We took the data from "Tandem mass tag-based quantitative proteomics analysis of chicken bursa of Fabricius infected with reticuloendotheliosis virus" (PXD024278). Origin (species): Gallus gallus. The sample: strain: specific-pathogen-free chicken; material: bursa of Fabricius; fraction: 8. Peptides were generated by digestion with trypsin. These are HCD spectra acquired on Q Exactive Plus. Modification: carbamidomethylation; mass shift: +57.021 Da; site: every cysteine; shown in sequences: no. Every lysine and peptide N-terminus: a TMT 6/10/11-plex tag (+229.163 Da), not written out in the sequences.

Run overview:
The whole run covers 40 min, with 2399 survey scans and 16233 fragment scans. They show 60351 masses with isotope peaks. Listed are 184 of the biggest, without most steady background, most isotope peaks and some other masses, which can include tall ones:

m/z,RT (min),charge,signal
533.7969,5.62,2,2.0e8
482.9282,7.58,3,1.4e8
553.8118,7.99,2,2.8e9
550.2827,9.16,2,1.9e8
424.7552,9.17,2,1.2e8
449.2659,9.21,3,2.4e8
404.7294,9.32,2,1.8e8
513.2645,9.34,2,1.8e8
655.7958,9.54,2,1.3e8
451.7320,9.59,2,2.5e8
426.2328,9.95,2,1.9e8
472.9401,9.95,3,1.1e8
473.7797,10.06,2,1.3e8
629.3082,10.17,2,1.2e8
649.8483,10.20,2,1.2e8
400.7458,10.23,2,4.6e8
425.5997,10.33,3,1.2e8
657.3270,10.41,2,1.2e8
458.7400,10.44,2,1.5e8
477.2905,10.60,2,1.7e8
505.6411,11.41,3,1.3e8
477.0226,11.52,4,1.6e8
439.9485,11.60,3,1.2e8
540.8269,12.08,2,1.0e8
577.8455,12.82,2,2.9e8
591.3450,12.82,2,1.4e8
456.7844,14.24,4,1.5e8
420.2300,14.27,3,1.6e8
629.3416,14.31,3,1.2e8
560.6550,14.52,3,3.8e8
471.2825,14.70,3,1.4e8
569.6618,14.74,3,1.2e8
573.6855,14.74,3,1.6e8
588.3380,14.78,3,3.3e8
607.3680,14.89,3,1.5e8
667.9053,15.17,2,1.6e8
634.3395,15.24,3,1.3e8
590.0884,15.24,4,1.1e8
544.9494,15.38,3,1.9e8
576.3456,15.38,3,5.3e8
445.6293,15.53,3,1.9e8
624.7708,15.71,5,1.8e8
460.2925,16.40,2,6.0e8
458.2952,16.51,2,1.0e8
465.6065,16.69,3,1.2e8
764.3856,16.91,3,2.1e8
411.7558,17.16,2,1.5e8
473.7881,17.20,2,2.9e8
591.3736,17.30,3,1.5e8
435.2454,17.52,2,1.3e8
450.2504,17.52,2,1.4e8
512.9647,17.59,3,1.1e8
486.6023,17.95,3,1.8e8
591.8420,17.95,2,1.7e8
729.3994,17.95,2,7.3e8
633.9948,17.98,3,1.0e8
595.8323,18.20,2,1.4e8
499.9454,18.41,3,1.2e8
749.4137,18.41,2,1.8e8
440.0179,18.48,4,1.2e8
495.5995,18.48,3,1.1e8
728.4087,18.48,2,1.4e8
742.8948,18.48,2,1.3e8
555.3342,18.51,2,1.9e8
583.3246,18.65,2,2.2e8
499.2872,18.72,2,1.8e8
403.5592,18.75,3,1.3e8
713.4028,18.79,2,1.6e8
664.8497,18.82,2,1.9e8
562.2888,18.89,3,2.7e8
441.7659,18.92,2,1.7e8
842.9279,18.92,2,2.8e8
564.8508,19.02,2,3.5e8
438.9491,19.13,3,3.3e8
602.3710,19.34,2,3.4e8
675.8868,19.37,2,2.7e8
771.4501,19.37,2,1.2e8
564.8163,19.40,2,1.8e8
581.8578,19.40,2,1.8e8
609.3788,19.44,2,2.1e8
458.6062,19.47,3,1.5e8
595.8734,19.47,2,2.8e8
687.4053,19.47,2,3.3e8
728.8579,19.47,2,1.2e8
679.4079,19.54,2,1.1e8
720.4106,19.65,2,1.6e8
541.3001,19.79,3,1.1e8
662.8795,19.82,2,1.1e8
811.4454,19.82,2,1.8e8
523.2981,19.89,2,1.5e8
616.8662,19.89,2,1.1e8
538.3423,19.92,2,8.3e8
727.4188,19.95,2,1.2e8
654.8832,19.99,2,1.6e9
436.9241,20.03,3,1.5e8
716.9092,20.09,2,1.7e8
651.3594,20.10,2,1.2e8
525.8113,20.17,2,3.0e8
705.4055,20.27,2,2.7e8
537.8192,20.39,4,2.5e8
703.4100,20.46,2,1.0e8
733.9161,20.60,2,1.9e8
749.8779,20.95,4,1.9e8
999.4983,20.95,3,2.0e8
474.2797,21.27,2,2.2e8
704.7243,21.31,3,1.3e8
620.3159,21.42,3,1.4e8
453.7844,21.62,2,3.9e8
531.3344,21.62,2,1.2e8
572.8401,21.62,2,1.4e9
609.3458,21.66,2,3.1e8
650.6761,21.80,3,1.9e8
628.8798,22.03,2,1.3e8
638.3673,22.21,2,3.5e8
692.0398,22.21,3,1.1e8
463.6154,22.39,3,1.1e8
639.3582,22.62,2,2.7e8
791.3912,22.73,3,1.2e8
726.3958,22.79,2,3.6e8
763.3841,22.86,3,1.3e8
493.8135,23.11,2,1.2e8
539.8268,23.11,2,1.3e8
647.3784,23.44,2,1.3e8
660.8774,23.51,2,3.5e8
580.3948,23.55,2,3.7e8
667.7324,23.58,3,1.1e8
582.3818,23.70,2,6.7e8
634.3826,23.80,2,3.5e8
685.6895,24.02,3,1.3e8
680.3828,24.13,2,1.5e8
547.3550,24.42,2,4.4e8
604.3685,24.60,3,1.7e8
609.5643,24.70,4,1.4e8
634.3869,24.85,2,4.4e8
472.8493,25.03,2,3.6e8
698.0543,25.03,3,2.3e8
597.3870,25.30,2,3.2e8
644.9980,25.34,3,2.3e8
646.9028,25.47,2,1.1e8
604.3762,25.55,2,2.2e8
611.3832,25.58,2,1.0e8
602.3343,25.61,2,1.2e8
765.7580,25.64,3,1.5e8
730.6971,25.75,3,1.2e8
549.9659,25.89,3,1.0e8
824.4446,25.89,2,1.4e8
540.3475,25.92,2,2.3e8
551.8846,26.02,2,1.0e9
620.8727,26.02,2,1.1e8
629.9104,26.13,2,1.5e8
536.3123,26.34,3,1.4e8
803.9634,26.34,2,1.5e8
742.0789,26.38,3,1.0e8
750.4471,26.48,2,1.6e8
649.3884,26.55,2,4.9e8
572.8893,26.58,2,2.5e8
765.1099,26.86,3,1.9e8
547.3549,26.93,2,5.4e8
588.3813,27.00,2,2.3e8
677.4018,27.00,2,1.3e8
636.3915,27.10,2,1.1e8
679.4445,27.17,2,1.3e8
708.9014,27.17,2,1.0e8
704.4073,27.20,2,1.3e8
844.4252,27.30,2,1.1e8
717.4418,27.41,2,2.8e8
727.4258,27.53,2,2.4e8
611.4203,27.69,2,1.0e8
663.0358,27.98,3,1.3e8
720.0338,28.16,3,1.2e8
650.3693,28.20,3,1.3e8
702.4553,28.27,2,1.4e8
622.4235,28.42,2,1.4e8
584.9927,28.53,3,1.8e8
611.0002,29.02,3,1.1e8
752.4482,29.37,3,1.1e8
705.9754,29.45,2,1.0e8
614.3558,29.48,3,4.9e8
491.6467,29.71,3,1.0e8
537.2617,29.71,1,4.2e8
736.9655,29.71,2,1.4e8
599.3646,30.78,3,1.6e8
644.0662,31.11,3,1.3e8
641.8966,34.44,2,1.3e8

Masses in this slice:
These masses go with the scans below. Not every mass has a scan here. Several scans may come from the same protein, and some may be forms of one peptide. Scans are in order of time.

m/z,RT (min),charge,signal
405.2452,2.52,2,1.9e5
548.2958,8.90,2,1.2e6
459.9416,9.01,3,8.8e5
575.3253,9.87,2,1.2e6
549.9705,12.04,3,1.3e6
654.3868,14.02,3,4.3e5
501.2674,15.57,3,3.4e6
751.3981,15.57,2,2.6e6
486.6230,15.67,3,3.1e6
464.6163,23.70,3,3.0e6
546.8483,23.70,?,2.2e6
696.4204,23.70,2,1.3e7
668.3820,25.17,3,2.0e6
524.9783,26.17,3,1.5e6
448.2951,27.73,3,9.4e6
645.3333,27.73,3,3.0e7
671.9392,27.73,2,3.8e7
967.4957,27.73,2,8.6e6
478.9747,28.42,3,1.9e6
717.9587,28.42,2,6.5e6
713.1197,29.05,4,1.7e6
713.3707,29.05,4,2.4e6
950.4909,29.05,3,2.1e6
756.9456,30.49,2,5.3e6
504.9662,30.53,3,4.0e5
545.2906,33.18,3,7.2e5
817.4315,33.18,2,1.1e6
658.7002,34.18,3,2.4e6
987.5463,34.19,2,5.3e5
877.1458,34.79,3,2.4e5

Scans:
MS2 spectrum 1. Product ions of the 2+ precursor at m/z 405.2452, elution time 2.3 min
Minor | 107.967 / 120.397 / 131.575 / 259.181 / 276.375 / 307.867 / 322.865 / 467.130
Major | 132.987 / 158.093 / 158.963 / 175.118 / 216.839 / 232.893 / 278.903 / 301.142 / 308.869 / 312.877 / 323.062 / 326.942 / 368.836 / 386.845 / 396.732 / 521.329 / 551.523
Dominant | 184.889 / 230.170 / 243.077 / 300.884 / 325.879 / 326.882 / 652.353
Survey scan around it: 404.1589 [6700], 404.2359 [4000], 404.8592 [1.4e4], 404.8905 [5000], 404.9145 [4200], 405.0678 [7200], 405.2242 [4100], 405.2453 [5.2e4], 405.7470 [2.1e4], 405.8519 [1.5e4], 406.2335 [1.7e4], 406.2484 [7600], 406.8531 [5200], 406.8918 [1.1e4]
Peak labels: no ion series assigned
First choice: no reliable match

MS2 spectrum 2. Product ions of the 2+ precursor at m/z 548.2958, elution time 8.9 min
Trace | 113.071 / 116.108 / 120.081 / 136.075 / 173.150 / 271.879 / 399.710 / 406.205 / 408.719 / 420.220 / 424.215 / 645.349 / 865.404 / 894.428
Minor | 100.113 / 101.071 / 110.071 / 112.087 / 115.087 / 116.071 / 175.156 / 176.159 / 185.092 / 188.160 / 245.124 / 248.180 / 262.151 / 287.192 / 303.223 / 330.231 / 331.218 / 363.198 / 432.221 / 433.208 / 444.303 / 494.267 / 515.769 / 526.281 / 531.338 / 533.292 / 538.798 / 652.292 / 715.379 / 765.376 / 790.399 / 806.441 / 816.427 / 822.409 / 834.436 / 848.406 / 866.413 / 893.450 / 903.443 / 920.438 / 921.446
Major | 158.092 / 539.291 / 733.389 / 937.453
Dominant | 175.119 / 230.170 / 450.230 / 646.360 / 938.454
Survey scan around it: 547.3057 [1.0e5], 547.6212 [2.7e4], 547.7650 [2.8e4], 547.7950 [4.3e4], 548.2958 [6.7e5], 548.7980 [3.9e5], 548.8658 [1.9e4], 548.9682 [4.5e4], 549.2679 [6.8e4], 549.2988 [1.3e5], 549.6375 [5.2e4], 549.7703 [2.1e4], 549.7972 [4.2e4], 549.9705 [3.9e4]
Peak labels:
m/z 450.230: y4
m/z 646.360: b4
m/z 175.119: y1
m/z 230.170: whole tag
m/z 539.291: prec-H2O(2+)
m/z 158.092: y1-NH3
m/z 733.389: b5
m/z 331.218: b1
m/z 765.376: y7
m/z 245.124: y2-NH3
m/z 834.436: b6
m/z 652.292: y6
m/z 112.087: imm. R-NH3
m/z 444.303: b2
m/z 432.221: y4-H2O
m/z 715.379: b5-H2O
m/z 262.151: y2
m/z 303.223: a1
m/z 816.427: b6-H2O
m/z 531.338: b3
m/z 806.441: a6
m/z 363.198: y3
m/z 433.208: y4-NH3
First choice: TISDSTSR (firm)
Protein: Zinc finger CCCH-type containing 13 (ZC3H13, A0A8V0XEC8)

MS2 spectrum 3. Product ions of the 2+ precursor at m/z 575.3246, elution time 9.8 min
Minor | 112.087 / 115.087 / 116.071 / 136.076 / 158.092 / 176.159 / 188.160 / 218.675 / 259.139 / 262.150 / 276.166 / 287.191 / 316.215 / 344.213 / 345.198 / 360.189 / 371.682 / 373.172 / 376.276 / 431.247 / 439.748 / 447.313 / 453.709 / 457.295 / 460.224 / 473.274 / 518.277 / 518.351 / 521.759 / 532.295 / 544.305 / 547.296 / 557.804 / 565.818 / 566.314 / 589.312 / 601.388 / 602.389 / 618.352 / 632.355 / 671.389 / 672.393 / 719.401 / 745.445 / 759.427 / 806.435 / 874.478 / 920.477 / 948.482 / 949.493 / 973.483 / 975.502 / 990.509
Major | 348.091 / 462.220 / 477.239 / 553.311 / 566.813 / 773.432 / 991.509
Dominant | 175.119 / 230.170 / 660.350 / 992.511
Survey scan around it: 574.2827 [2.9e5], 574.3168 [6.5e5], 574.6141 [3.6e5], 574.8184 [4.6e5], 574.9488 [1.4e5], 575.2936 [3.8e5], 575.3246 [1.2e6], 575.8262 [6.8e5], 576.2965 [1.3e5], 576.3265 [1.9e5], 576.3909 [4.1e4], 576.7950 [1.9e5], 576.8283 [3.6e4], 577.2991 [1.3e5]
Peak labels:
m/z 230.170: whole tag
m/z 175.119: y1
m/z 660.350: b5
m/z 773.432: b6
m/z 566.813: prec-NH3(2+)
m/z 566.314: prec-H2O(2+)
m/z 158.092: y1-NH3
m/z 806.435: y8
m/z 589.312: b4
m/z 112.087: imm. R-NH3
m/z 874.478: b7
m/z 719.401: y7
m/z 344.213: b1
m/z 259.139: y2-NH3
m/z 632.355: a5
m/z 431.247: b2
m/z 360.189: y3-NH3
m/z 618.352: y6
m/z 276.166: y2
m/z 532.295: b3
m/z 316.215: a1
m/z 544.305: y5-NH3
m/z 473.274: y4-NH3
First choice: NSTGALTTR (firm)
Protein: ATP binding cassette subfamily B member 1 (ABCB1, A0A8V0XLR0)

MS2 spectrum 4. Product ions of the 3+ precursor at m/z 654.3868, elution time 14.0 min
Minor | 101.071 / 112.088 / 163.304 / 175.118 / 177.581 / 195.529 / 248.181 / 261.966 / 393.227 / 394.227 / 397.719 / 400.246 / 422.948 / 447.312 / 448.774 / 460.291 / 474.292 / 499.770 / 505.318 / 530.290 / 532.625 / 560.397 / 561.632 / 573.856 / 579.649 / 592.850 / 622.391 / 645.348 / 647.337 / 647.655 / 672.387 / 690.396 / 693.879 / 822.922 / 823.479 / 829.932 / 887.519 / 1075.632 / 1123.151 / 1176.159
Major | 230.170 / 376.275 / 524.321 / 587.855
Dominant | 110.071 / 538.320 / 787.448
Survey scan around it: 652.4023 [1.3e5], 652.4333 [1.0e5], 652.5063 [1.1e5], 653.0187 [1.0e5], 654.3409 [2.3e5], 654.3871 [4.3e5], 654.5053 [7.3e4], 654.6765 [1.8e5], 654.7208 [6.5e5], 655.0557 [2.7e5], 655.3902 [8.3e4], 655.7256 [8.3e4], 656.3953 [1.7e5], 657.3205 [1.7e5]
Peak labels:
m/z 538.320: b5(2+)
m/z 787.448: y5
m/z 230.170: whole tag
m/z 376.275: y1
m/z 587.855: b6(2+)
m/z 690.396: y4
m/z 474.292: b4(2+)
m/z 394.227: y5(2+)
m/z 672.387: y4-H2O
m/z 101.071: imm. Q
m/z 1075.632: b5
m/z 505.318: y2
First choice: KTVCQVPGQEK (good)
Protein: Zinc finger CCCH-type containing 13 (ZC3H13, A0A8V0XEC8)

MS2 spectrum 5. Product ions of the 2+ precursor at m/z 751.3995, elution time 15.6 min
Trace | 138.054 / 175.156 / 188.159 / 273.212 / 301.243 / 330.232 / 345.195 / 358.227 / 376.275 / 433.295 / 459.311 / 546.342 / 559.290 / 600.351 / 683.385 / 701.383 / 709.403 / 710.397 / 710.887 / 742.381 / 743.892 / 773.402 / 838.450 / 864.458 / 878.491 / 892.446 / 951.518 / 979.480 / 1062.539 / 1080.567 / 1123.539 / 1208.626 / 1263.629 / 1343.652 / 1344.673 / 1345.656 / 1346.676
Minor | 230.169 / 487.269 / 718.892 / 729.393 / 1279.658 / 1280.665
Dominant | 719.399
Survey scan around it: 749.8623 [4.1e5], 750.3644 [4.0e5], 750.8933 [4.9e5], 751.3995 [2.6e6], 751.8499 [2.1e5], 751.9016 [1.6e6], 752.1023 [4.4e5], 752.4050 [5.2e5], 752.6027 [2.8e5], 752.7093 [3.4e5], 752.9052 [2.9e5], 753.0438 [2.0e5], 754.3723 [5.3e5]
Peak labels:
m/z 719.399: prec-CH4SO(2+)
m/z 230.169: whole tag
m/z 487.269: b2
m/z 729.393: b4
m/z 709.403: y4-CH4SO
m/z 358.227: b1
m/z 376.275: y1
m/z 600.351: b3
m/z 546.342: y3-CH4SO
m/z 1080.567: y7-CH4SO
m/z 330.232: a1
m/z 979.480: b6
m/z 838.450: y5-CH4SO
m/z 459.311: y2-CH4SO
m/z 773.402: y4
First choice: QELEYSM(ox)K (good)
Protein: UTP--glucose-1-phosphate uridylyltransferase (UGP2, A0A1D5P0A1)

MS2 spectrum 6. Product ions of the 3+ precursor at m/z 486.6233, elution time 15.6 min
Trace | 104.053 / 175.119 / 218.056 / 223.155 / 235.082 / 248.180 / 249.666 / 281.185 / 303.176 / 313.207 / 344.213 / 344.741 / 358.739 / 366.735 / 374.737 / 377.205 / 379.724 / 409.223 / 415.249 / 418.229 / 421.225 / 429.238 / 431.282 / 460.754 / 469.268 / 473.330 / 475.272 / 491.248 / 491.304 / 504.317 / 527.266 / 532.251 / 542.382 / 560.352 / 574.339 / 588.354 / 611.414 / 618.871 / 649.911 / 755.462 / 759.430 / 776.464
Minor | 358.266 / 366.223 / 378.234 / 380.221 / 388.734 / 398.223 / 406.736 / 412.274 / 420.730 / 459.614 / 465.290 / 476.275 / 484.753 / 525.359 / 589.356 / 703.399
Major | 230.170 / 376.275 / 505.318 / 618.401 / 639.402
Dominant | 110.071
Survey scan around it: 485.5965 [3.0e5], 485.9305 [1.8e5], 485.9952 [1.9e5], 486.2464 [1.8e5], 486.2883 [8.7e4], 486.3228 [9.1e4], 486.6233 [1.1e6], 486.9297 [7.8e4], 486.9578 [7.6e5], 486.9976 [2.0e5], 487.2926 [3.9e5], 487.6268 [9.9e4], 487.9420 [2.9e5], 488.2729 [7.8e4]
Peak labels:
m/z 110.071: imm. H
m/z 505.318: y2
m/z 639.402: b4-CH4SO
m/z 618.401: y3
m/z 376.275: y1
m/z 230.170: whole tag
m/z 703.399: b4
m/z 465.290: prec-CH4SO(3+)
m/z 420.730: b5(2+)
m/z 358.266: y1-H2O
m/z 378.234: y4(2+)
m/z 476.275: b2
m/z 525.359: b3-CH4SO
m/z 412.274: b2-CH4SO
m/z 589.356: b3
m/z 377.205: b1
m/z 755.462: y4
m/z 104.053: imm. M
m/z 776.464: b5-CH4SO
First choice: M(ox)VINHLEK (firm)
Protein: T-complex protein 1 subunit theta (CCT8, Q6EE31)

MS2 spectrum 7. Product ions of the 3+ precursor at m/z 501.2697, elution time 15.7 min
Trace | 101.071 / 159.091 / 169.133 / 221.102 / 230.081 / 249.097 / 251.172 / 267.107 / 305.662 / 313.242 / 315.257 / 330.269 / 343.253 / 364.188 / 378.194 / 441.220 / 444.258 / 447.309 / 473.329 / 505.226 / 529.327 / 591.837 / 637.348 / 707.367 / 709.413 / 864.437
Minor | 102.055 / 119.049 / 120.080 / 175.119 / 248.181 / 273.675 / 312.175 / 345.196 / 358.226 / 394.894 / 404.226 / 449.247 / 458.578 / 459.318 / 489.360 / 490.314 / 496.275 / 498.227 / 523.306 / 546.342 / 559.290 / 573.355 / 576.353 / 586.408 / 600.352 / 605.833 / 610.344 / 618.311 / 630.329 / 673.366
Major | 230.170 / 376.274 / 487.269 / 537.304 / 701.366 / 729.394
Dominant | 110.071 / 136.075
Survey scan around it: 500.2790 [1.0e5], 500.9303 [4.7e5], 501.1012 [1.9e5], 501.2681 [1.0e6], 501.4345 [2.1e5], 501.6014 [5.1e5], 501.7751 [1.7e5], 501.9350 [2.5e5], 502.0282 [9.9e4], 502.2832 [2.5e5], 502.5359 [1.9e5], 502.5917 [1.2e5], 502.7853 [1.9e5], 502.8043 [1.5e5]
Same neutral mass as scan 5, in a different charge state and at about the same time. Recurring here: scan 5's b1, b2, b3, b4 and y1.
Peak labels:
m/z 136.075: imm. Y
m/z 376.274: y1
m/z 230.170: whole tag
m/z 487.269: b2
m/z 729.394: b4
m/z 600.352: b3
m/z 523.306: y2
m/z 546.342: y3-CH4SO
m/z 610.344: y3
m/z 102.055: imm. E
m/z 358.226: b1
m/z 101.071: imm. Q
First choice: QELEYSM(ox)K (firm)
Protein: UTP--glucose-1-phosphate uridylyltransferase (UGP2, A0A1D5P0A1)

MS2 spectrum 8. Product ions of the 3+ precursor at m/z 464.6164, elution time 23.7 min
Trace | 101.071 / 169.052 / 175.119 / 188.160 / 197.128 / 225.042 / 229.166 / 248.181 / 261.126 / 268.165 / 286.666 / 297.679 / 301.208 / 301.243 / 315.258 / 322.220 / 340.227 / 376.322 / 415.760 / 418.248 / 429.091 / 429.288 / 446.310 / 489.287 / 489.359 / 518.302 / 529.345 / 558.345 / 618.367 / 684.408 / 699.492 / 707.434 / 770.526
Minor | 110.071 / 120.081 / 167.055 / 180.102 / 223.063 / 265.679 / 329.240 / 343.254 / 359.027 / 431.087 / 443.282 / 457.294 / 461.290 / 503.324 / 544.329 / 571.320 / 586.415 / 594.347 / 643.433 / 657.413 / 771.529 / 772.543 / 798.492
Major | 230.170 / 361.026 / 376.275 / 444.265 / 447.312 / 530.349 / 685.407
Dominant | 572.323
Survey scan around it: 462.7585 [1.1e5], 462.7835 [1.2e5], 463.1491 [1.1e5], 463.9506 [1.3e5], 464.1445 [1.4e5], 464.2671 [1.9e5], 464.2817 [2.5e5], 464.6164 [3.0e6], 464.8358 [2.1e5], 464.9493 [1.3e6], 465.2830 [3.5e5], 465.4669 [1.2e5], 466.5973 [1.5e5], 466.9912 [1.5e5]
Peak labels:
m/z 572.323: b3
m/z 530.349: y3-CH4SO
m/z 685.407: b4
m/z 444.265: b2
m/z 447.312: y2
m/z 376.275: y1
m/z 230.170: whole tag
m/z 594.347: y3
m/z 657.413: a4
m/z 265.679: y3-CH4SO(2+)
m/z 544.329: a3
m/z 643.433: y4-CH4SO
m/z 329.240: b1
m/z 443.282: prec-CH4SO(3+)
m/z 798.492: b5
m/z 301.243: a1
m/z 707.434: y4
m/z 101.071: imm. Q
m/z 297.679: y3(2+)
m/z 261.126: int. IM(ox)
First choice: VDQIIM(ox)AK (firm)
Protein: T-complex protein 1 subunit theta (CCT8, Q6EE31)

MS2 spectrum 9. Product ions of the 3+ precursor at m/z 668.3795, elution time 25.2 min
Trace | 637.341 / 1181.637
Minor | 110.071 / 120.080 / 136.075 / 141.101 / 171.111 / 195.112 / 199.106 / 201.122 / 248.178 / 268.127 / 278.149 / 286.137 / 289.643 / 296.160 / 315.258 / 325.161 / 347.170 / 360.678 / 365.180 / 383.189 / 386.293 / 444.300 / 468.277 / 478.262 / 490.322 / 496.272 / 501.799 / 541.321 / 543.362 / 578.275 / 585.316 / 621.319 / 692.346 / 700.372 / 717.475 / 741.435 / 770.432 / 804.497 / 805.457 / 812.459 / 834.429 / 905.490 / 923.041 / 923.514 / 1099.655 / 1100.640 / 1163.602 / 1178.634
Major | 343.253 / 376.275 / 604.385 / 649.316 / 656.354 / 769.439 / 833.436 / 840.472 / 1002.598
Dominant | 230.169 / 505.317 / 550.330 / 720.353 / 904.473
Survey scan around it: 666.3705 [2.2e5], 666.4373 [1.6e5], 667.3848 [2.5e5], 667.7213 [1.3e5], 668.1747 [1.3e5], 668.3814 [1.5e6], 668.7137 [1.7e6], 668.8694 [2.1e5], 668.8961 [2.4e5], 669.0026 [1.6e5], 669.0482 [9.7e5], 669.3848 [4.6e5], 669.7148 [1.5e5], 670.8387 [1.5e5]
Peak labels:
m/z 550.330: y8(2+)
m/z 720.353: b6
m/z 904.473: b8
m/z 230.169: whole tag
m/z 505.317: y2
m/z 376.275: y1
m/z 833.436: b7
m/z 604.385: y3
m/z 769.439: b7-CH4SO
m/z 649.316: b5
m/z 1002.598: y7
m/z 840.472: b8-CH4SO
m/z 656.354: b6-CH4SO
m/z 1099.655: y8
m/z 804.497: y5
m/z 296.160: int. PPT
m/z 717.475: y4
m/z 585.316: b5-CH4SO
m/z 578.275: b4
m/z 541.321: y8-H2O(2+)
m/z 383.189: int. PPTS
m/z 496.272: int. PPTSL
m/z 171.111: int. PT-CO
m/z 199.106: int. PT
m/z 195.112: int. PP
m/z 268.127: int. PTS-H2O
m/z 286.137: int. PTS
m/z 501.799: y7(2+)
m/z 278.149: int. PPT-H2O
m/z 621.319: a5
m/z 201.122: int. SL
First choice: SM(ox)GGAAIAPPTSLVEK (firm)
Protein: Splicing factor 45 (RBM17, A0A8V0XUL9)

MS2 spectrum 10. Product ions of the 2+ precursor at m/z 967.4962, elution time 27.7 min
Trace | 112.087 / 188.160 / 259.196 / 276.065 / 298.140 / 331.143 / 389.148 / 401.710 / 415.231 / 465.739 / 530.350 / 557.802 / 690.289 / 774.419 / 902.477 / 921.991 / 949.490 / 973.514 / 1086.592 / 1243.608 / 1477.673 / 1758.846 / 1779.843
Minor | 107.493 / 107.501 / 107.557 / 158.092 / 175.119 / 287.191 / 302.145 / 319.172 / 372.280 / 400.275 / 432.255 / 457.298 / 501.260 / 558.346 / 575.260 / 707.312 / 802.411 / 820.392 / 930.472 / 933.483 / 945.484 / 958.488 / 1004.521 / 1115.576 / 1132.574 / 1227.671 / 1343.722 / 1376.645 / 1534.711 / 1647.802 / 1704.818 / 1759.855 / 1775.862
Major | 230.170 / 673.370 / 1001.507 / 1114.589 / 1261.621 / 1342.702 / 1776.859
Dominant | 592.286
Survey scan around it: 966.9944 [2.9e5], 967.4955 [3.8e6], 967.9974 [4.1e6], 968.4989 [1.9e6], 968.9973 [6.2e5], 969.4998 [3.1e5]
Peak labels:
m/z 592.286: y5
m/z 673.370: b5
m/z 1001.507: b8
m/z 1342.702: b11
m/z 1261.621: y11
m/z 230.170: whole tag
m/z 1114.589: b9
m/z 958.488: prec-H2O(2+)
m/z 287.191: b1
m/z 930.472: b7
m/z 400.275: b2
m/z 802.411: b6
m/z 372.280: a2
m/z 175.119: y1
m/z 1534.711: y14
m/z 1132.574: y10
m/z 707.312: y6
m/z 820.392: y7
m/z 1004.521: y9
m/z 457.298: b3
m/z 1227.671: b10
m/z 933.483: y8
m/z 1376.645: y12
m/z 158.092: y1-NH3
m/z 1647.802: y15
m/z 575.260: y5-NH3
m/z 432.255: y4
m/z 558.346: b4
m/z 319.172: y3
m/z 1759.855: b15
m/z 302.145: y3-NH3
m/z 259.196: a1
m/z 774.419: a6
m/z 389.148: int. IDC
m/z 415.231: y4-NH3
m/z 690.289: y6-NH3
m/z 1243.608: y11-H2O
m/z 1086.592: a9
m/z 112.087: imm. R-NH3
m/z 973.514: a8
m/z 902.477: a7
m/z 276.065: int. DC
m/z 331.143: int. CLG
m/z 530.350: a4
First choice: GLGTDEQAIIDCLGSR (firm)
Protein: Annexin (ANXA11, A0A8V0Y3W6)

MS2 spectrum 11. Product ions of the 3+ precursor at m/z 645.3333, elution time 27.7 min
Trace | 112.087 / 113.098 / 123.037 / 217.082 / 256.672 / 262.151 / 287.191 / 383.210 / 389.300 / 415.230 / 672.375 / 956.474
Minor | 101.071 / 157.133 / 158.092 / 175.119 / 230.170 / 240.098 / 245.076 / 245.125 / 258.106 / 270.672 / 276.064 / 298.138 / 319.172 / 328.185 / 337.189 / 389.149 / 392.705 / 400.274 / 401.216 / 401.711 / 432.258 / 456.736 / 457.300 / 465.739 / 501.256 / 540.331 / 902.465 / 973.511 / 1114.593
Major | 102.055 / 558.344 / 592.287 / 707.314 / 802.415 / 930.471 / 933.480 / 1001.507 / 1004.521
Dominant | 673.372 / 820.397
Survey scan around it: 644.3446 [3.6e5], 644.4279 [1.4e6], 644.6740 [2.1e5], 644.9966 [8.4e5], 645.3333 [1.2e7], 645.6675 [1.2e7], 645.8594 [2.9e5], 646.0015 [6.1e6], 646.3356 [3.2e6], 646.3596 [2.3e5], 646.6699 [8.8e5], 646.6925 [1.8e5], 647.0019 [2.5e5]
Same neutral mass as scan 10, at another charge and at about the same time. Recurring here: scan 10's y1, y3, y4, y5, y6, y7, y8 and y9.
Peak labels:
m/z 673.372: b5
m/z 820.397: y7
m/z 592.287: y5
m/z 707.314: y6
m/z 802.415: b6
m/z 1001.507: b8
m/z 558.344: b4
m/z 933.480: y8
m/z 930.471: b7
m/z 102.055: imm. E
m/z 1004.521: y9
m/z 245.076: int. DE
m/z 457.300: b3
m/z 400.274: b2
m/z 101.071: imm. Q
m/z 319.172: y3
m/z 175.119: y1
m/z 230.170: whole tag
m/z 240.098: int. EQ-H2O
m/z 540.331: b4-H2O
m/z 389.149: int. IDC
m/z 432.258: y4
m/z 1114.593: b9
m/z 973.511: a8
m/z 276.064: int. DC
m/z 258.106: int. EQ
m/z 158.092: y1-NH3
m/z 245.125: y2-NH3
m/z 217.082: int. TD
m/z 112.087: imm. R-NH3
m/z 415.230: y4-NH3
m/z 262.151: y2
m/z 287.191: b1
First choice: GLGTDEQAIIDCLGSR (firm)
Protein: Annexin (ANXA11, A0A8V0Y3W6)

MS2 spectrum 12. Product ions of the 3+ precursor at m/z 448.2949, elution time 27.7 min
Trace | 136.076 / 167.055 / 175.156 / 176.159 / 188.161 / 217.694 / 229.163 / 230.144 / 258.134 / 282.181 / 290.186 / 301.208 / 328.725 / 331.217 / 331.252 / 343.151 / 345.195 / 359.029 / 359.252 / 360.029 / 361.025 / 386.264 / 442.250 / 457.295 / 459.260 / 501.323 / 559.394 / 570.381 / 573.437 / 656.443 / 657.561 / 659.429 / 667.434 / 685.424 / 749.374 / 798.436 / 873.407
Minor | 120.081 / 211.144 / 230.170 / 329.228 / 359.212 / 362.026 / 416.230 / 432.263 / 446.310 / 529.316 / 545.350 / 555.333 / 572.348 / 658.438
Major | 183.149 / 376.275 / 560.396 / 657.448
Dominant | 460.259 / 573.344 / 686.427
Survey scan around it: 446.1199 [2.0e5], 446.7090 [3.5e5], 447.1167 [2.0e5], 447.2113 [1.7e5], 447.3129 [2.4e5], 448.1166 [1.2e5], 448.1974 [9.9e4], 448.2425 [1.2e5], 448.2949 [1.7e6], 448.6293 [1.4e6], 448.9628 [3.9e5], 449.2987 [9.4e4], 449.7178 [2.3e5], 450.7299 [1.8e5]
Peak labels:
m/z 573.344: b3
m/z 460.259: b2
m/z 686.427: b4
m/z 183.149: int. LP-CO
m/z 560.396: y3
m/z 657.448: y4
m/z 376.275: y1
m/z 230.170: whole tag
m/z 545.350: a3
m/z 359.212: b1
m/z 211.144: int. LP
m/z 329.228: y4(2+)
m/z 555.333: b3-H2O
m/z 432.263: a2
m/z 331.217: a1
m/z 442.250: b2-H2O
m/z 282.181: int. PIA
m/z 359.252: y1-NH3
First choice: ETLLPIAK (firm)
Protein: UTP--glucose-1-phosphate uridylyltransferase (UGP2, A0A1D5P0A1)

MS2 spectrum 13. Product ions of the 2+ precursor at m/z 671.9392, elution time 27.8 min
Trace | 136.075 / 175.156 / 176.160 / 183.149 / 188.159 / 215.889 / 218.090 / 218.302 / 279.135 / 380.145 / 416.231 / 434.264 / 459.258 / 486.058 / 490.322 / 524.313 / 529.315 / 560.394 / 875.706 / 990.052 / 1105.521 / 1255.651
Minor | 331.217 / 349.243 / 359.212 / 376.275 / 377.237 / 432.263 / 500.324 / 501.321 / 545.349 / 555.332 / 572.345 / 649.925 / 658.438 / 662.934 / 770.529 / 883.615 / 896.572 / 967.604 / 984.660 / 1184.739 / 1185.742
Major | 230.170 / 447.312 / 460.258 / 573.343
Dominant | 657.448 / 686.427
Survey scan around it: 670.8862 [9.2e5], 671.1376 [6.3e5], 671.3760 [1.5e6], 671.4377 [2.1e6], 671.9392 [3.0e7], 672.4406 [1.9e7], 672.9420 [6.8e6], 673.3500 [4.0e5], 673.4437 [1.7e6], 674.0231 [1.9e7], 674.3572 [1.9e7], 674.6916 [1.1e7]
Same neutral mass as scan 12, at another charge and at about the same time. Shared peaks include scan 12's b1, b2, b3, b4, y1, y3 and y4.
Peak labels:
m/z 657.448: y4
m/z 686.427: b4
m/z 573.343: b3
m/z 230.170: whole tag
m/z 460.258: b2
m/z 447.312: y2
m/z 376.275: y1
m/z 770.529: y5
m/z 359.212: b1
m/z 545.349: a3
m/z 984.660: y7
m/z 331.217: a1
m/z 662.934: prec-H2O(2+)
m/z 883.615: y6
m/z 555.332: b3-H2O
m/z 967.604: b7
m/z 432.263: a2
m/z 560.394: y3
First choice: ETLLPIAK (firm)
Protein: UTP--glucose-1-phosphate uridylyltransferase (UGP2, A0A1D5P0A1)

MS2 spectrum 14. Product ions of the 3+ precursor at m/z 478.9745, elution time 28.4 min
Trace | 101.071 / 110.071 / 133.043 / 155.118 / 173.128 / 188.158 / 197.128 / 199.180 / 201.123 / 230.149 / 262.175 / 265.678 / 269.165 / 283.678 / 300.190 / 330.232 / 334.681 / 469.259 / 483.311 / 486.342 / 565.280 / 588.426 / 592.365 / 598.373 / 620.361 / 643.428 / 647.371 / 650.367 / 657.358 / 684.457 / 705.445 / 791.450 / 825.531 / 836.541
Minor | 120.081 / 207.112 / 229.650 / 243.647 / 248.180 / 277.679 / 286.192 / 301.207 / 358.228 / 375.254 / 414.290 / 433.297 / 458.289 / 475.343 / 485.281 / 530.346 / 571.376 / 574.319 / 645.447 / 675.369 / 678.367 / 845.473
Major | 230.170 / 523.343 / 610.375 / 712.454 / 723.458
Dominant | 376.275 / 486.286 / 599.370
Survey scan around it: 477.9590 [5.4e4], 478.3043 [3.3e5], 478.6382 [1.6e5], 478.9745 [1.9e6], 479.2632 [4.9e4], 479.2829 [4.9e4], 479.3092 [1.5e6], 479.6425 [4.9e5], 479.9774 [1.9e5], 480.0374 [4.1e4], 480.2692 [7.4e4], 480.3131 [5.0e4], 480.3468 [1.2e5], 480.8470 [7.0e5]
Peak labels:
m/z 486.286: b2
m/z 599.370: b3
m/z 376.275: y1
m/z 610.375: y3
m/z 723.458: y4
m/z 523.343: y2
m/z 712.454: b4
m/z 230.170: whole tag
m/z 358.228: b1
m/z 120.081: imm. F
m/z 571.376: a3
m/z 530.346: y7-H2O(2+)
m/z 458.289: a2
m/z 836.541: y5
m/z 705.445: y4-H2O
m/z 330.232: a1
m/z 201.123: int. LS
m/z 592.365: y3-H2O
m/z 262.175: y2(2+)
m/z 173.128: int. LS-CO
m/z 469.259: b2-NH3
m/z 101.071: imm. Q
m/z 825.531: b5
m/z 684.457: a4
First choice: QQIILSFK (firm)
Protein: Annexin (ANXA11, A0A8V0Y3W6)

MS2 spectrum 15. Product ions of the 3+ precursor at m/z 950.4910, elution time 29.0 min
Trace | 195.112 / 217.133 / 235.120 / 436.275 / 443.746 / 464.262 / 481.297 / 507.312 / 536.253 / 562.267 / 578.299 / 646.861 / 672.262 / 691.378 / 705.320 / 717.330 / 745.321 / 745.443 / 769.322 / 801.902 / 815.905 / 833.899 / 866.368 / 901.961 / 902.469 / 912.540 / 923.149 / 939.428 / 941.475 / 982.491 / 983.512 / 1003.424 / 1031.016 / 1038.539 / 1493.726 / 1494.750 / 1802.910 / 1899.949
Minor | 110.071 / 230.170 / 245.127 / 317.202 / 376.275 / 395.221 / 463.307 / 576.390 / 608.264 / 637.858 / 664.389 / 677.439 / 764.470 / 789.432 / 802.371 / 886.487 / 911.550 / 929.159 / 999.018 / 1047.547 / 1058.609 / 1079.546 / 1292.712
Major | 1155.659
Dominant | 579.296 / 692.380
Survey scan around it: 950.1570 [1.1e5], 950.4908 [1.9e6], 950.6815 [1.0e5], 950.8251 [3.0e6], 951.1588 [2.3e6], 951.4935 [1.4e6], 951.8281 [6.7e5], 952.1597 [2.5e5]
Peak labels:
m/z 579.296: b3
m/z 692.380: b4
m/z 1155.659: y8
m/z 110.071: imm. H
m/z 463.307: y2
m/z 929.159: prec-CH4SO(3+)
m/z 230.170: whole tag
m/z 789.432: b5
m/z 1047.547: y17-CH4SO(2+)
m/z 764.470: y5
m/z 999.018: y16-CH4SO(2+)
m/z 376.275: y1
m/z 1058.609: y7
m/z 317.202: b1
m/z 677.439: y4
m/z 664.389: a4
m/z 886.487: b6
m/z 637.858: y9-H2O(2+)
m/z 1292.712: y9
m/z 576.390: y3
m/z 1079.546: y17(2+)
m/z 245.127: int. PF
m/z 982.491: y15(2+)
m/z 217.133: int. PF-CO
m/z 1031.016: y16(2+)
m/z 436.275: a2
m/z 235.120: int. HP
m/z 672.262: int. PPM(ox)QSD
m/z 536.253: int. PPPPM(ox)
m/z 195.112: int. PP
m/z 646.861: y9(2+)
First choice: SFDIPPPPM(ox)QSDHPFFSTISK (firm)
Protein: Phosphoglycerate mutase 1 (PGAM1, Q5ZLN1)

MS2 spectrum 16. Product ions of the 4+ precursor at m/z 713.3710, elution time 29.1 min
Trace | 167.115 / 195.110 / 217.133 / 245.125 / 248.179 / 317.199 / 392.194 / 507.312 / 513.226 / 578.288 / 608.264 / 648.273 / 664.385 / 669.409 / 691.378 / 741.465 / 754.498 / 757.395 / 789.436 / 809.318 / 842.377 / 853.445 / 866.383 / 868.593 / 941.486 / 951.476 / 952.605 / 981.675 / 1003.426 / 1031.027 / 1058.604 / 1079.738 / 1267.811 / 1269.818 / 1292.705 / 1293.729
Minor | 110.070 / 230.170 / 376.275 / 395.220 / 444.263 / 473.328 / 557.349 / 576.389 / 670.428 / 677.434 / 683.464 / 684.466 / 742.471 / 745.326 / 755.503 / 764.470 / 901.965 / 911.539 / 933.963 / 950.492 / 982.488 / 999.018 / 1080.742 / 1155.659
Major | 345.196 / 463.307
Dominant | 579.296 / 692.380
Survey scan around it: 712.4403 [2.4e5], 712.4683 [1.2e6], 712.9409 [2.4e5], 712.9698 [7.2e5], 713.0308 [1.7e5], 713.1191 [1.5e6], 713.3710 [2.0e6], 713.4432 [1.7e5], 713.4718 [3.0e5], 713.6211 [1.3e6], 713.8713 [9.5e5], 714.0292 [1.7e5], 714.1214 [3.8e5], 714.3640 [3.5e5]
Peak labels:
m/z 579.296: b3
m/z 692.380: b4
m/z 463.307: y2
m/z 950.492: prec(3+)
m/z 230.170: whole tag
m/z 1155.659: y8
m/z 376.275: y1
m/z 901.965: y14-CH4SO(2+)
m/z 764.470: y5
m/z 911.539: y6
m/z 576.389: y3
m/z 982.488: y15(2+)
m/z 110.070: imm. H
m/z 999.018: y16-CH4SO(2+)
m/z 677.434: y4
m/z 933.963: y14(2+)
m/z 664.385: a4
m/z 245.125: int. PF
m/z 1058.604: y7
m/z 217.133: int. PF-CO
m/z 1031.027: y16(2+)
m/z 1292.705: y9
m/z 789.436: b5
m/z 195.110: int. PP
m/z 317.199: b1
m/z 392.194: int. PFF
m/z 167.115: int. PP-CO
First choice: SFDIPPPPM(ox)QSDHPFFSTISK isolated at M+1 (good); SFDIPPPP(ox)MQSDHPFFSTISK isolated at M+1 (speculative)
Positional isomers that this scan does not fully resolve.
Protein: Phosphoglycerate mutase 1 (PGAM1, Q5ZLN1)

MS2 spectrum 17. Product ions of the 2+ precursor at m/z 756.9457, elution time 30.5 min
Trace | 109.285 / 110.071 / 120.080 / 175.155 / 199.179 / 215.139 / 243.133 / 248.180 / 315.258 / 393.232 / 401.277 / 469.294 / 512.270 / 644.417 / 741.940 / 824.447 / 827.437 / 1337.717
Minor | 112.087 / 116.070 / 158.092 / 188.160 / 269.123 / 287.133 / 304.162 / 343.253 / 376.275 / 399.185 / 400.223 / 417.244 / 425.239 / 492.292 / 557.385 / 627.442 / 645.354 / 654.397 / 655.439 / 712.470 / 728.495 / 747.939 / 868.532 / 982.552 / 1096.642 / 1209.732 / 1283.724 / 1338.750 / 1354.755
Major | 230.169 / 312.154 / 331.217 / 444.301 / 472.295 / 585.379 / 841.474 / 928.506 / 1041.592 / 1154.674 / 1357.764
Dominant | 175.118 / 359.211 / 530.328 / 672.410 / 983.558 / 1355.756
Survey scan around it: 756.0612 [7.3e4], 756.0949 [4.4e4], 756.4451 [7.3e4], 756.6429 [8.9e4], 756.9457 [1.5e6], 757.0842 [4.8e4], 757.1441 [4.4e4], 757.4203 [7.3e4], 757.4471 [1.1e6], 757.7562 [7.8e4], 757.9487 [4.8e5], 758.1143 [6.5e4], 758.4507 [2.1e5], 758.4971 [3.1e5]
Peak labels:
m/z 530.328: y4
m/z 983.558: b7
m/z 175.118: y1
m/z 359.211: b1
m/z 672.410: b4
m/z 230.169: whole tag
m/z 472.295: b2
m/z 585.379: b3
m/z 1154.674: y10
m/z 928.506: y8
m/z 1041.592: y9
m/z 444.301: a2
m/z 841.474: y7
m/z 312.154: int. PVD
m/z 331.217: a1
m/z 1096.642: b8
m/z 287.133: y2-NH3
m/z 654.397: b4-H2O
m/z 399.185: int. SPVD
m/z 747.939: prec-H2O(2+)
m/z 1209.732: b9
m/z 304.162: y2
m/z 158.092: y1-NH3
m/z 868.532: b6
m/z 417.244: y3
m/z 557.385: a3
m/z 645.354: y5
m/z 425.239: int. PVDI
m/z 112.087: imm. R-NH3
m/z 644.417: a4
m/z 243.133: int. IE
m/z 824.447: y7-NH3
m/z 215.139: int. IE-CO
First choice: EILSPVDIIER (firm)
Protein: Phospholipid phosphatase 3 (PLPP3, A0A8V1A104)

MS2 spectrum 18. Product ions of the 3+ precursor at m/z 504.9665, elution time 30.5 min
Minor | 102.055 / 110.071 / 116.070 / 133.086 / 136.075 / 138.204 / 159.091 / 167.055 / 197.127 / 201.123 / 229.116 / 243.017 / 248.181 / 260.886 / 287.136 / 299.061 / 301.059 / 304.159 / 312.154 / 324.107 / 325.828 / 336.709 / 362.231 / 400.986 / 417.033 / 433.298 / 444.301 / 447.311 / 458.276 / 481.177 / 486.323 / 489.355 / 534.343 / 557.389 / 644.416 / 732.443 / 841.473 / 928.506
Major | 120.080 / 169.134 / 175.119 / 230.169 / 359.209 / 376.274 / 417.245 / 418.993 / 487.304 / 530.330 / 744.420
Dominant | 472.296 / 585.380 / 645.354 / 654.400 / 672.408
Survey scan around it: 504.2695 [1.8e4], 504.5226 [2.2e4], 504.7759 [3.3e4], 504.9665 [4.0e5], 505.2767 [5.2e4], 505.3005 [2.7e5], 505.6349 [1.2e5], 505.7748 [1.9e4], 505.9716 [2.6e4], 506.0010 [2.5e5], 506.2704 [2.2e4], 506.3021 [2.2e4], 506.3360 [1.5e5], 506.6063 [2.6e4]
The same neutral mass as scan 17, in a different charge state and at about the same time. Recurring here: that scan's b4, y1, y2, y3, y4, y5, y7 and y8.
Peak labels:
m/z 645.354: y5
m/z 472.296: b2
m/z 585.380: b3
m/z 672.408: b4
m/z 654.400: b4-H2O
m/z 175.119: y1
m/z 530.330: y4
m/z 359.209: b1
m/z 230.169: whole tag
m/z 169.134: int. PV-CO
m/z 417.245: y3
m/z 744.420: y6
m/z 841.473: y7
m/z 312.154: int. PVD
m/z 444.301: a2
m/z 201.123: int. LS
m/z 644.416: a4
m/z 304.159: y2
m/z 229.116: int. DI
m/z 928.506: y8
m/z 197.127: int. PV
m/z 102.055: imm. E
m/z 557.389: a3
m/z 287.136: y2-NH3
First choice: EILSPVDIIER (firm)
Protein: Phospholipid phosphatase 3 (PLPP3, A0A8V1A104)

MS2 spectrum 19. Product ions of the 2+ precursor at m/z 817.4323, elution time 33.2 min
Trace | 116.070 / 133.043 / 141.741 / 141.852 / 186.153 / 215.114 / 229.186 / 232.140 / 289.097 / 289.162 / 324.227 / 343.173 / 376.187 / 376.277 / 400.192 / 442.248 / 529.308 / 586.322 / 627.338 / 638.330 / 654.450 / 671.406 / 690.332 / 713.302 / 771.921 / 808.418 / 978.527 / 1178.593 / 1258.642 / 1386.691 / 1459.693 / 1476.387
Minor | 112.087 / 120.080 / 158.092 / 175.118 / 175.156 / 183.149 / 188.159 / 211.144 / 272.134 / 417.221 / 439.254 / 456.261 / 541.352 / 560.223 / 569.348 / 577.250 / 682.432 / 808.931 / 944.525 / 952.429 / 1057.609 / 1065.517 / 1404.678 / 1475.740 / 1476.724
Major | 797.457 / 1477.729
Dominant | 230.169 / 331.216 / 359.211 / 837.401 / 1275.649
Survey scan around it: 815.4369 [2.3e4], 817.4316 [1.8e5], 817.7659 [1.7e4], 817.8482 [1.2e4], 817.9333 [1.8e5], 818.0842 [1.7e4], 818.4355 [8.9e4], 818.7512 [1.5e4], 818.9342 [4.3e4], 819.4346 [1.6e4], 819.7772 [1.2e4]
Peak labels:
m/z 359.211: b1
m/z 230.169: whole tag
m/z 331.216: a1
m/z 1275.649: y12
m/z 837.401: y8
m/z 797.457: b5
m/z 952.429: y9
m/z 569.348: b3
m/z 120.080: imm. F
m/z 175.118: y1
m/z 1065.517: y10
m/z 439.254: int. PLLD
m/z 183.149: int. PL-CO
m/z 944.525: b6
m/z 577.250: y6
m/z 211.144: int. PL
m/z 158.092: y1-NH3
m/z 541.352: a3
m/z 417.221: y5
m/z 456.261: b2
m/z 1057.609: b7
m/z 560.223: y6-NH3
m/z 272.134: y3-NH3
m/z 682.432: b4
m/z 112.087: imm. R-NH3
m/z 133.043: imm. C(cam)
m/z 690.332: y7
m/z 1178.593: y11
m/z 638.330: y12(2+)
m/z 289.097: int. CGA
m/z 400.192: y5-NH3
m/z 215.114: y2-NH3
m/z 289.162: y3
m/z 586.322: int. PLLDF
m/z 324.227: int. PLL
m/z 808.418: prec-H2O(2+)
m/z 232.140: y2
m/z 343.173: y4-NH3
m/z 376.187: int. LDF
First choice: EPLLDFLCGAGGR (firm)
Protein: Tyrosine--tRNA ligase (YARS2, A0A8V0YBV3)

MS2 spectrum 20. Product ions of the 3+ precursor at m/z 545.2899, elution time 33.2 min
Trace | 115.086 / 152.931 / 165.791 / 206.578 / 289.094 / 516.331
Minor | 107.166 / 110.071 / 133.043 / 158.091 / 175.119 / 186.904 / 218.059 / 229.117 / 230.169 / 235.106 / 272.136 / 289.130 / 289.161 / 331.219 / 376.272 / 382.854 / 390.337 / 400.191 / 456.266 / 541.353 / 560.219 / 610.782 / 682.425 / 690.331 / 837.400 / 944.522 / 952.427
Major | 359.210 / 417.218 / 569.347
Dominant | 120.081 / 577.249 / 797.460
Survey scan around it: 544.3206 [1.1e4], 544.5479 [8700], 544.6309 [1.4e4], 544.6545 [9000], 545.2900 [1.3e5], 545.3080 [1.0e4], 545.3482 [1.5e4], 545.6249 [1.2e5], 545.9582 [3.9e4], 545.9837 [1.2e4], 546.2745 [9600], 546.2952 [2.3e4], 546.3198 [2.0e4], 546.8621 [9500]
The same neutral mass as scan 19, at another charge and at about the same time. The peaks in common include that scan's b6, y1, y3, y5, y6, y7, y8 and y9.
Peak labels:
m/z 797.460: b5
m/z 120.081: imm. F
m/z 577.249: y6
m/z 569.347: b3
m/z 417.218: y5
m/z 359.210: b1
m/z 944.522: b6
m/z 690.331: y7
m/z 456.266: b2
m/z 230.169: whole tag
m/z 175.119: y1
m/z 289.161: y3
m/z 682.425: b4
m/z 158.091: y1-NH3
m/z 218.059: int. CG
m/z 560.219: y6-NH3
m/z 272.136: y3-NH3
m/z 952.427: y9
m/z 133.043: imm. C(cam)
m/z 331.219: a1
m/z 837.400: y8
m/z 400.191: y5-NH3
m/z 541.353: a3
m/z 289.130: y6(2+)
m/z 229.117: int. LD
m/z 289.094: int. CGA
First choice: EPLLDFLCGAGGR (firm)
Protein: Tyrosine--tRNA ligase (YARS2, A0A8V0YBV3)

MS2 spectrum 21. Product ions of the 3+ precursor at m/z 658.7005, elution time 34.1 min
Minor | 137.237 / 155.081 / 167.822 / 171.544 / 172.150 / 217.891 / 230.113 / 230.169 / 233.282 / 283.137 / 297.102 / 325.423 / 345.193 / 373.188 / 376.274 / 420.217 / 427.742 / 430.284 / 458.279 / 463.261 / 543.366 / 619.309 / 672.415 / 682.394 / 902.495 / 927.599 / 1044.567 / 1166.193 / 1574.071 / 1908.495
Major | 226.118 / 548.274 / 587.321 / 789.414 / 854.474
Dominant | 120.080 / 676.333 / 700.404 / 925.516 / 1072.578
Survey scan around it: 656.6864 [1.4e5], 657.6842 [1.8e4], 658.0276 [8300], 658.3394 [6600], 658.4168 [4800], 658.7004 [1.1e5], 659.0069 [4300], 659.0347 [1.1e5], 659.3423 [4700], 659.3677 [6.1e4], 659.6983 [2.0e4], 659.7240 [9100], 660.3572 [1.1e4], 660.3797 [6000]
Peak labels:
m/z 120.080: imm. F
m/z 700.404: b4
m/z 676.333: y8
m/z 925.516: b7
m/z 1072.578: b8
m/z 789.414: y9
m/z 587.321: b3
m/z 854.474: b6
m/z 226.118: int. PGA
m/z 548.274: y6
m/z 155.081: int. PG
m/z 230.169: whole tag
m/z 619.309: y7
m/z 420.217: y4
m/z 430.284: a2
m/z 902.495: y10
m/z 345.193: b1
m/z 458.279: b2
m/z 682.394: b4-H2O
m/z 463.261: y15(3+)
m/z 230.113: int. AAS
First choice: DIELPGAFILGAGAASSR (firm)
Protein: C11orf54 homolog (C11orf54, A0A8V0Y7M7)

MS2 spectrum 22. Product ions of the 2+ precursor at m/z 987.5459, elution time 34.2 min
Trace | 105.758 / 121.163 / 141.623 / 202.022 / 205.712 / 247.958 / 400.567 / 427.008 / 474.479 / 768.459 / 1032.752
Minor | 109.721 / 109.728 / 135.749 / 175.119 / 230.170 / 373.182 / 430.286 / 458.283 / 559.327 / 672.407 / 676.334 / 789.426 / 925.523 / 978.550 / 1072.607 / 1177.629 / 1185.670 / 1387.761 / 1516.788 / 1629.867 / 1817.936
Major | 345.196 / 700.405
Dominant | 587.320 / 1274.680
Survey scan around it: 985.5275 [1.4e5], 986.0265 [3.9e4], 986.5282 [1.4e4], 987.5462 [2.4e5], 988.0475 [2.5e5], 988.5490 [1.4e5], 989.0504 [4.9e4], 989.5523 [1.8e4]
Same neutral mass as scan 21, in a different charge state and at about the same time. The peaks in common include that scan's b1, b2, b3, b4, b7, y8 and y9.
Peak labels:
m/z 1274.680: y14
m/z 587.320: b3
m/z 700.405: b4
m/z 345.196: b1
m/z 458.283: b2
m/z 1629.867: y17
m/z 1387.761: y15
m/z 1516.788: y16
m/z 672.407: a4
m/z 559.327: a3
m/z 430.286: a2
m/z 1177.629: y13
m/z 1185.670: b9
m/z 175.119: y1
m/z 230.170: whole tag
m/z 676.334: y8
m/z 978.550: prec-H2O(2+)
m/z 789.426: y9
m/z 925.523: b7
First choice: DIELPGAFILGAGAASSR (firm)
Protein: C11orf54 homolog (C11orf54, A0A8V0Y7M7)

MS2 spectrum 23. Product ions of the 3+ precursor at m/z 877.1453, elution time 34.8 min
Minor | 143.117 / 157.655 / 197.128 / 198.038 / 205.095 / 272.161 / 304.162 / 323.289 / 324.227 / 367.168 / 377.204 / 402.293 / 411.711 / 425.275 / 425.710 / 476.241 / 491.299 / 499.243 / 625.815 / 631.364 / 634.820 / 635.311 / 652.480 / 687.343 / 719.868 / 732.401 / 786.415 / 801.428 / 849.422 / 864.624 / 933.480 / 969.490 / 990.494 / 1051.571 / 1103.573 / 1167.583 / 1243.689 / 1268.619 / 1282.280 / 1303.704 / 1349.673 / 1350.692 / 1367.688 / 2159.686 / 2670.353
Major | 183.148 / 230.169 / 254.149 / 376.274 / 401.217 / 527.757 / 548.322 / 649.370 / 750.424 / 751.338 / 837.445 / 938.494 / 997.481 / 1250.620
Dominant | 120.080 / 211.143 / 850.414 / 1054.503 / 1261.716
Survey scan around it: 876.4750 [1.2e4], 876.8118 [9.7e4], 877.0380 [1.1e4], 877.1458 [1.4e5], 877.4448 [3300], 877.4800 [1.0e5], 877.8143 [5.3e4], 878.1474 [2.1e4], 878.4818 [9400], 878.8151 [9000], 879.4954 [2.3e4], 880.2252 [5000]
Peak labels:
m/z 850.414: b6
m/z 1261.716: y10
m/z 1054.503: b8
m/z 120.080: imm. F
m/z 211.143: int. PL
m/z 376.274: y1
m/z 938.494: y7
m/z 751.338: b5
m/z 548.322: y3
m/z 997.481: b7
m/z 837.445: y6
m/z 649.370: y4
m/z 254.149: int. GIT-H2O
m/z 183.148: int. PL-CO
m/z 230.169: whole tag
m/z 1250.620: b10-H2O
m/z 750.424: y5
m/z 491.299: y2
m/z 197.128: int. VP
m/z 687.343: b5-CH4SO
m/z 631.364: y10(2+)
m/z 1367.688: b11
m/z 324.227: int. PLI
m/z 933.480: b7-CH4SO
m/z 1167.583: b9
m/z 1051.571: y8
m/z 1268.619: b10
m/z 1243.689: y10-H2O
m/z 272.161: int. GIT
m/z 786.415: b6-CH4SO
m/z 1349.673: b11-H2O
m/z 425.275: int. PLIT
m/z 732.401: y5-H2O
m/z 377.204: b1
m/z 969.490: a7
m/z 1303.704: b11-CH4SO
m/z 205.095: int. FG
m/z 304.162: int. VFG
First choice: M(ox)TGTDVFGITVPLITSTTGDK isolated at M+1 (firm)
Protein: Tyrosine--tRNA ligase (YARS2, A0A8V0YBV3)

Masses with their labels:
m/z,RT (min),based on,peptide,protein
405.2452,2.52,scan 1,no label,-
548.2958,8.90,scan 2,TISDSTSR,ZC3H13
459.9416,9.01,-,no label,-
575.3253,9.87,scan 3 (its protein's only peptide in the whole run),NSTGALTTR,ABCB1 (rests on one peptide)
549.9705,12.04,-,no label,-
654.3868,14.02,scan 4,KTVCQVPGQEK,ZC3H13
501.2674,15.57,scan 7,QELEYSM(ox)K,UGP2
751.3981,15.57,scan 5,QELEYSM(ox)K,UGP2
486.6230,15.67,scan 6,M(ox)VINHLEK,CCT8
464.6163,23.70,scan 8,VDQIIM(ox)AK,CCT8
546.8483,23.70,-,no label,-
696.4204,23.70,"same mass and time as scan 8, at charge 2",VDQIIM(ox)AK,CCT8
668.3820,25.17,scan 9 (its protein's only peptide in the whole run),SM(ox)GGAAIAPPTSLVEK,RBM17 (rests on one peptide)
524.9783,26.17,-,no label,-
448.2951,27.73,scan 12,ETLLPIAK,UGP2
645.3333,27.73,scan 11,GLGTDEQAIIDCLGSR,ANXA11
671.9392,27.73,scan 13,ETLLPIAK,UGP2
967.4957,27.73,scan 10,GLGTDEQAIIDCLGSR,ANXA11
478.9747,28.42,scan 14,QQIILSFK,ANXA11
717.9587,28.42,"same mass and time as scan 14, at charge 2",QQIILSFK,ANXA11
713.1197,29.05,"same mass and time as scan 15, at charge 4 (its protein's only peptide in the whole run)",SFDIPPPPM(ox)QSDHPFFSTISK,PGAM1 (rests on one peptide)
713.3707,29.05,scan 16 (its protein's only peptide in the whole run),SFDIPPPPM(ox)QSDHPFFSTISK isolated at M+1 (site uncertain),PGAM1 (rests on one peptide)
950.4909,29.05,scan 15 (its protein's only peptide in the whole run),SFDIPPPPM(ox)QSDHPFFSTISK,PGAM1 (rests on one peptide)
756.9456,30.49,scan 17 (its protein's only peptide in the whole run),EILSPVDIIER,PLPP3 (rests on one peptide)
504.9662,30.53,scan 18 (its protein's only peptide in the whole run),EILSPVDIIER,PLPP3 (rests on one peptide)
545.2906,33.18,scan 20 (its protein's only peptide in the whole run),EPLLDFLCGAGGR,YARS2 (rests on one peptide)
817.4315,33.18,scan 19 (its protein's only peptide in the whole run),EPLLDFLCGAGGR,YARS2 (rests on one peptide)
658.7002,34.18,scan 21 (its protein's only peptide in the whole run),DIELPGAFILGAGAASSR,C11orf54 (rests on one peptide)
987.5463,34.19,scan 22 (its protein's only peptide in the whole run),DIELPGAFILGAGAASSR,C11orf54 (rests on one peptide)
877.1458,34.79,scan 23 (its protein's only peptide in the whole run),M(ox)TGTDVFGITVPLITSTTGDK isolated at M+1,YARS2 (rests on one peptide)

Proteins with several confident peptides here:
- Scans 2 and 4: 2 peptides of Zinc finger CCCH-type containing 13 (ZC3H13, A0A8V0XEC8). These scans cover residues 15-22 and 1617-1627 of its 1645 residues.
- Scans 5, 7, 12 and 13: 2 peptides of UTP--glucose-1-phosphate uridylyltransferase (UGP2, A0A1D5P0A1). These scans cover residues 26-33 and 199-206 of its 508 residues.
- Scans 6 and 8: 2 peptides of T-complex protein 1 subunit theta (CCT8, Q6EE31). These scans cover residues 55-62 and 521-528 of its 548 residues.
- Scans 10, 11 and 14: 2 peptides of Annexin (ANXA11, A0A8V0Y3W6). These scans cover residues 244-259 and 265-272 of its 534 residues.
- Scans 19, 20 and 23: 2 peptides of Tyrosine--tRNA ligase (YARS2, A0A8V0YBV3). These scans cover residues 187-199 and 268-288 of its 484 residues.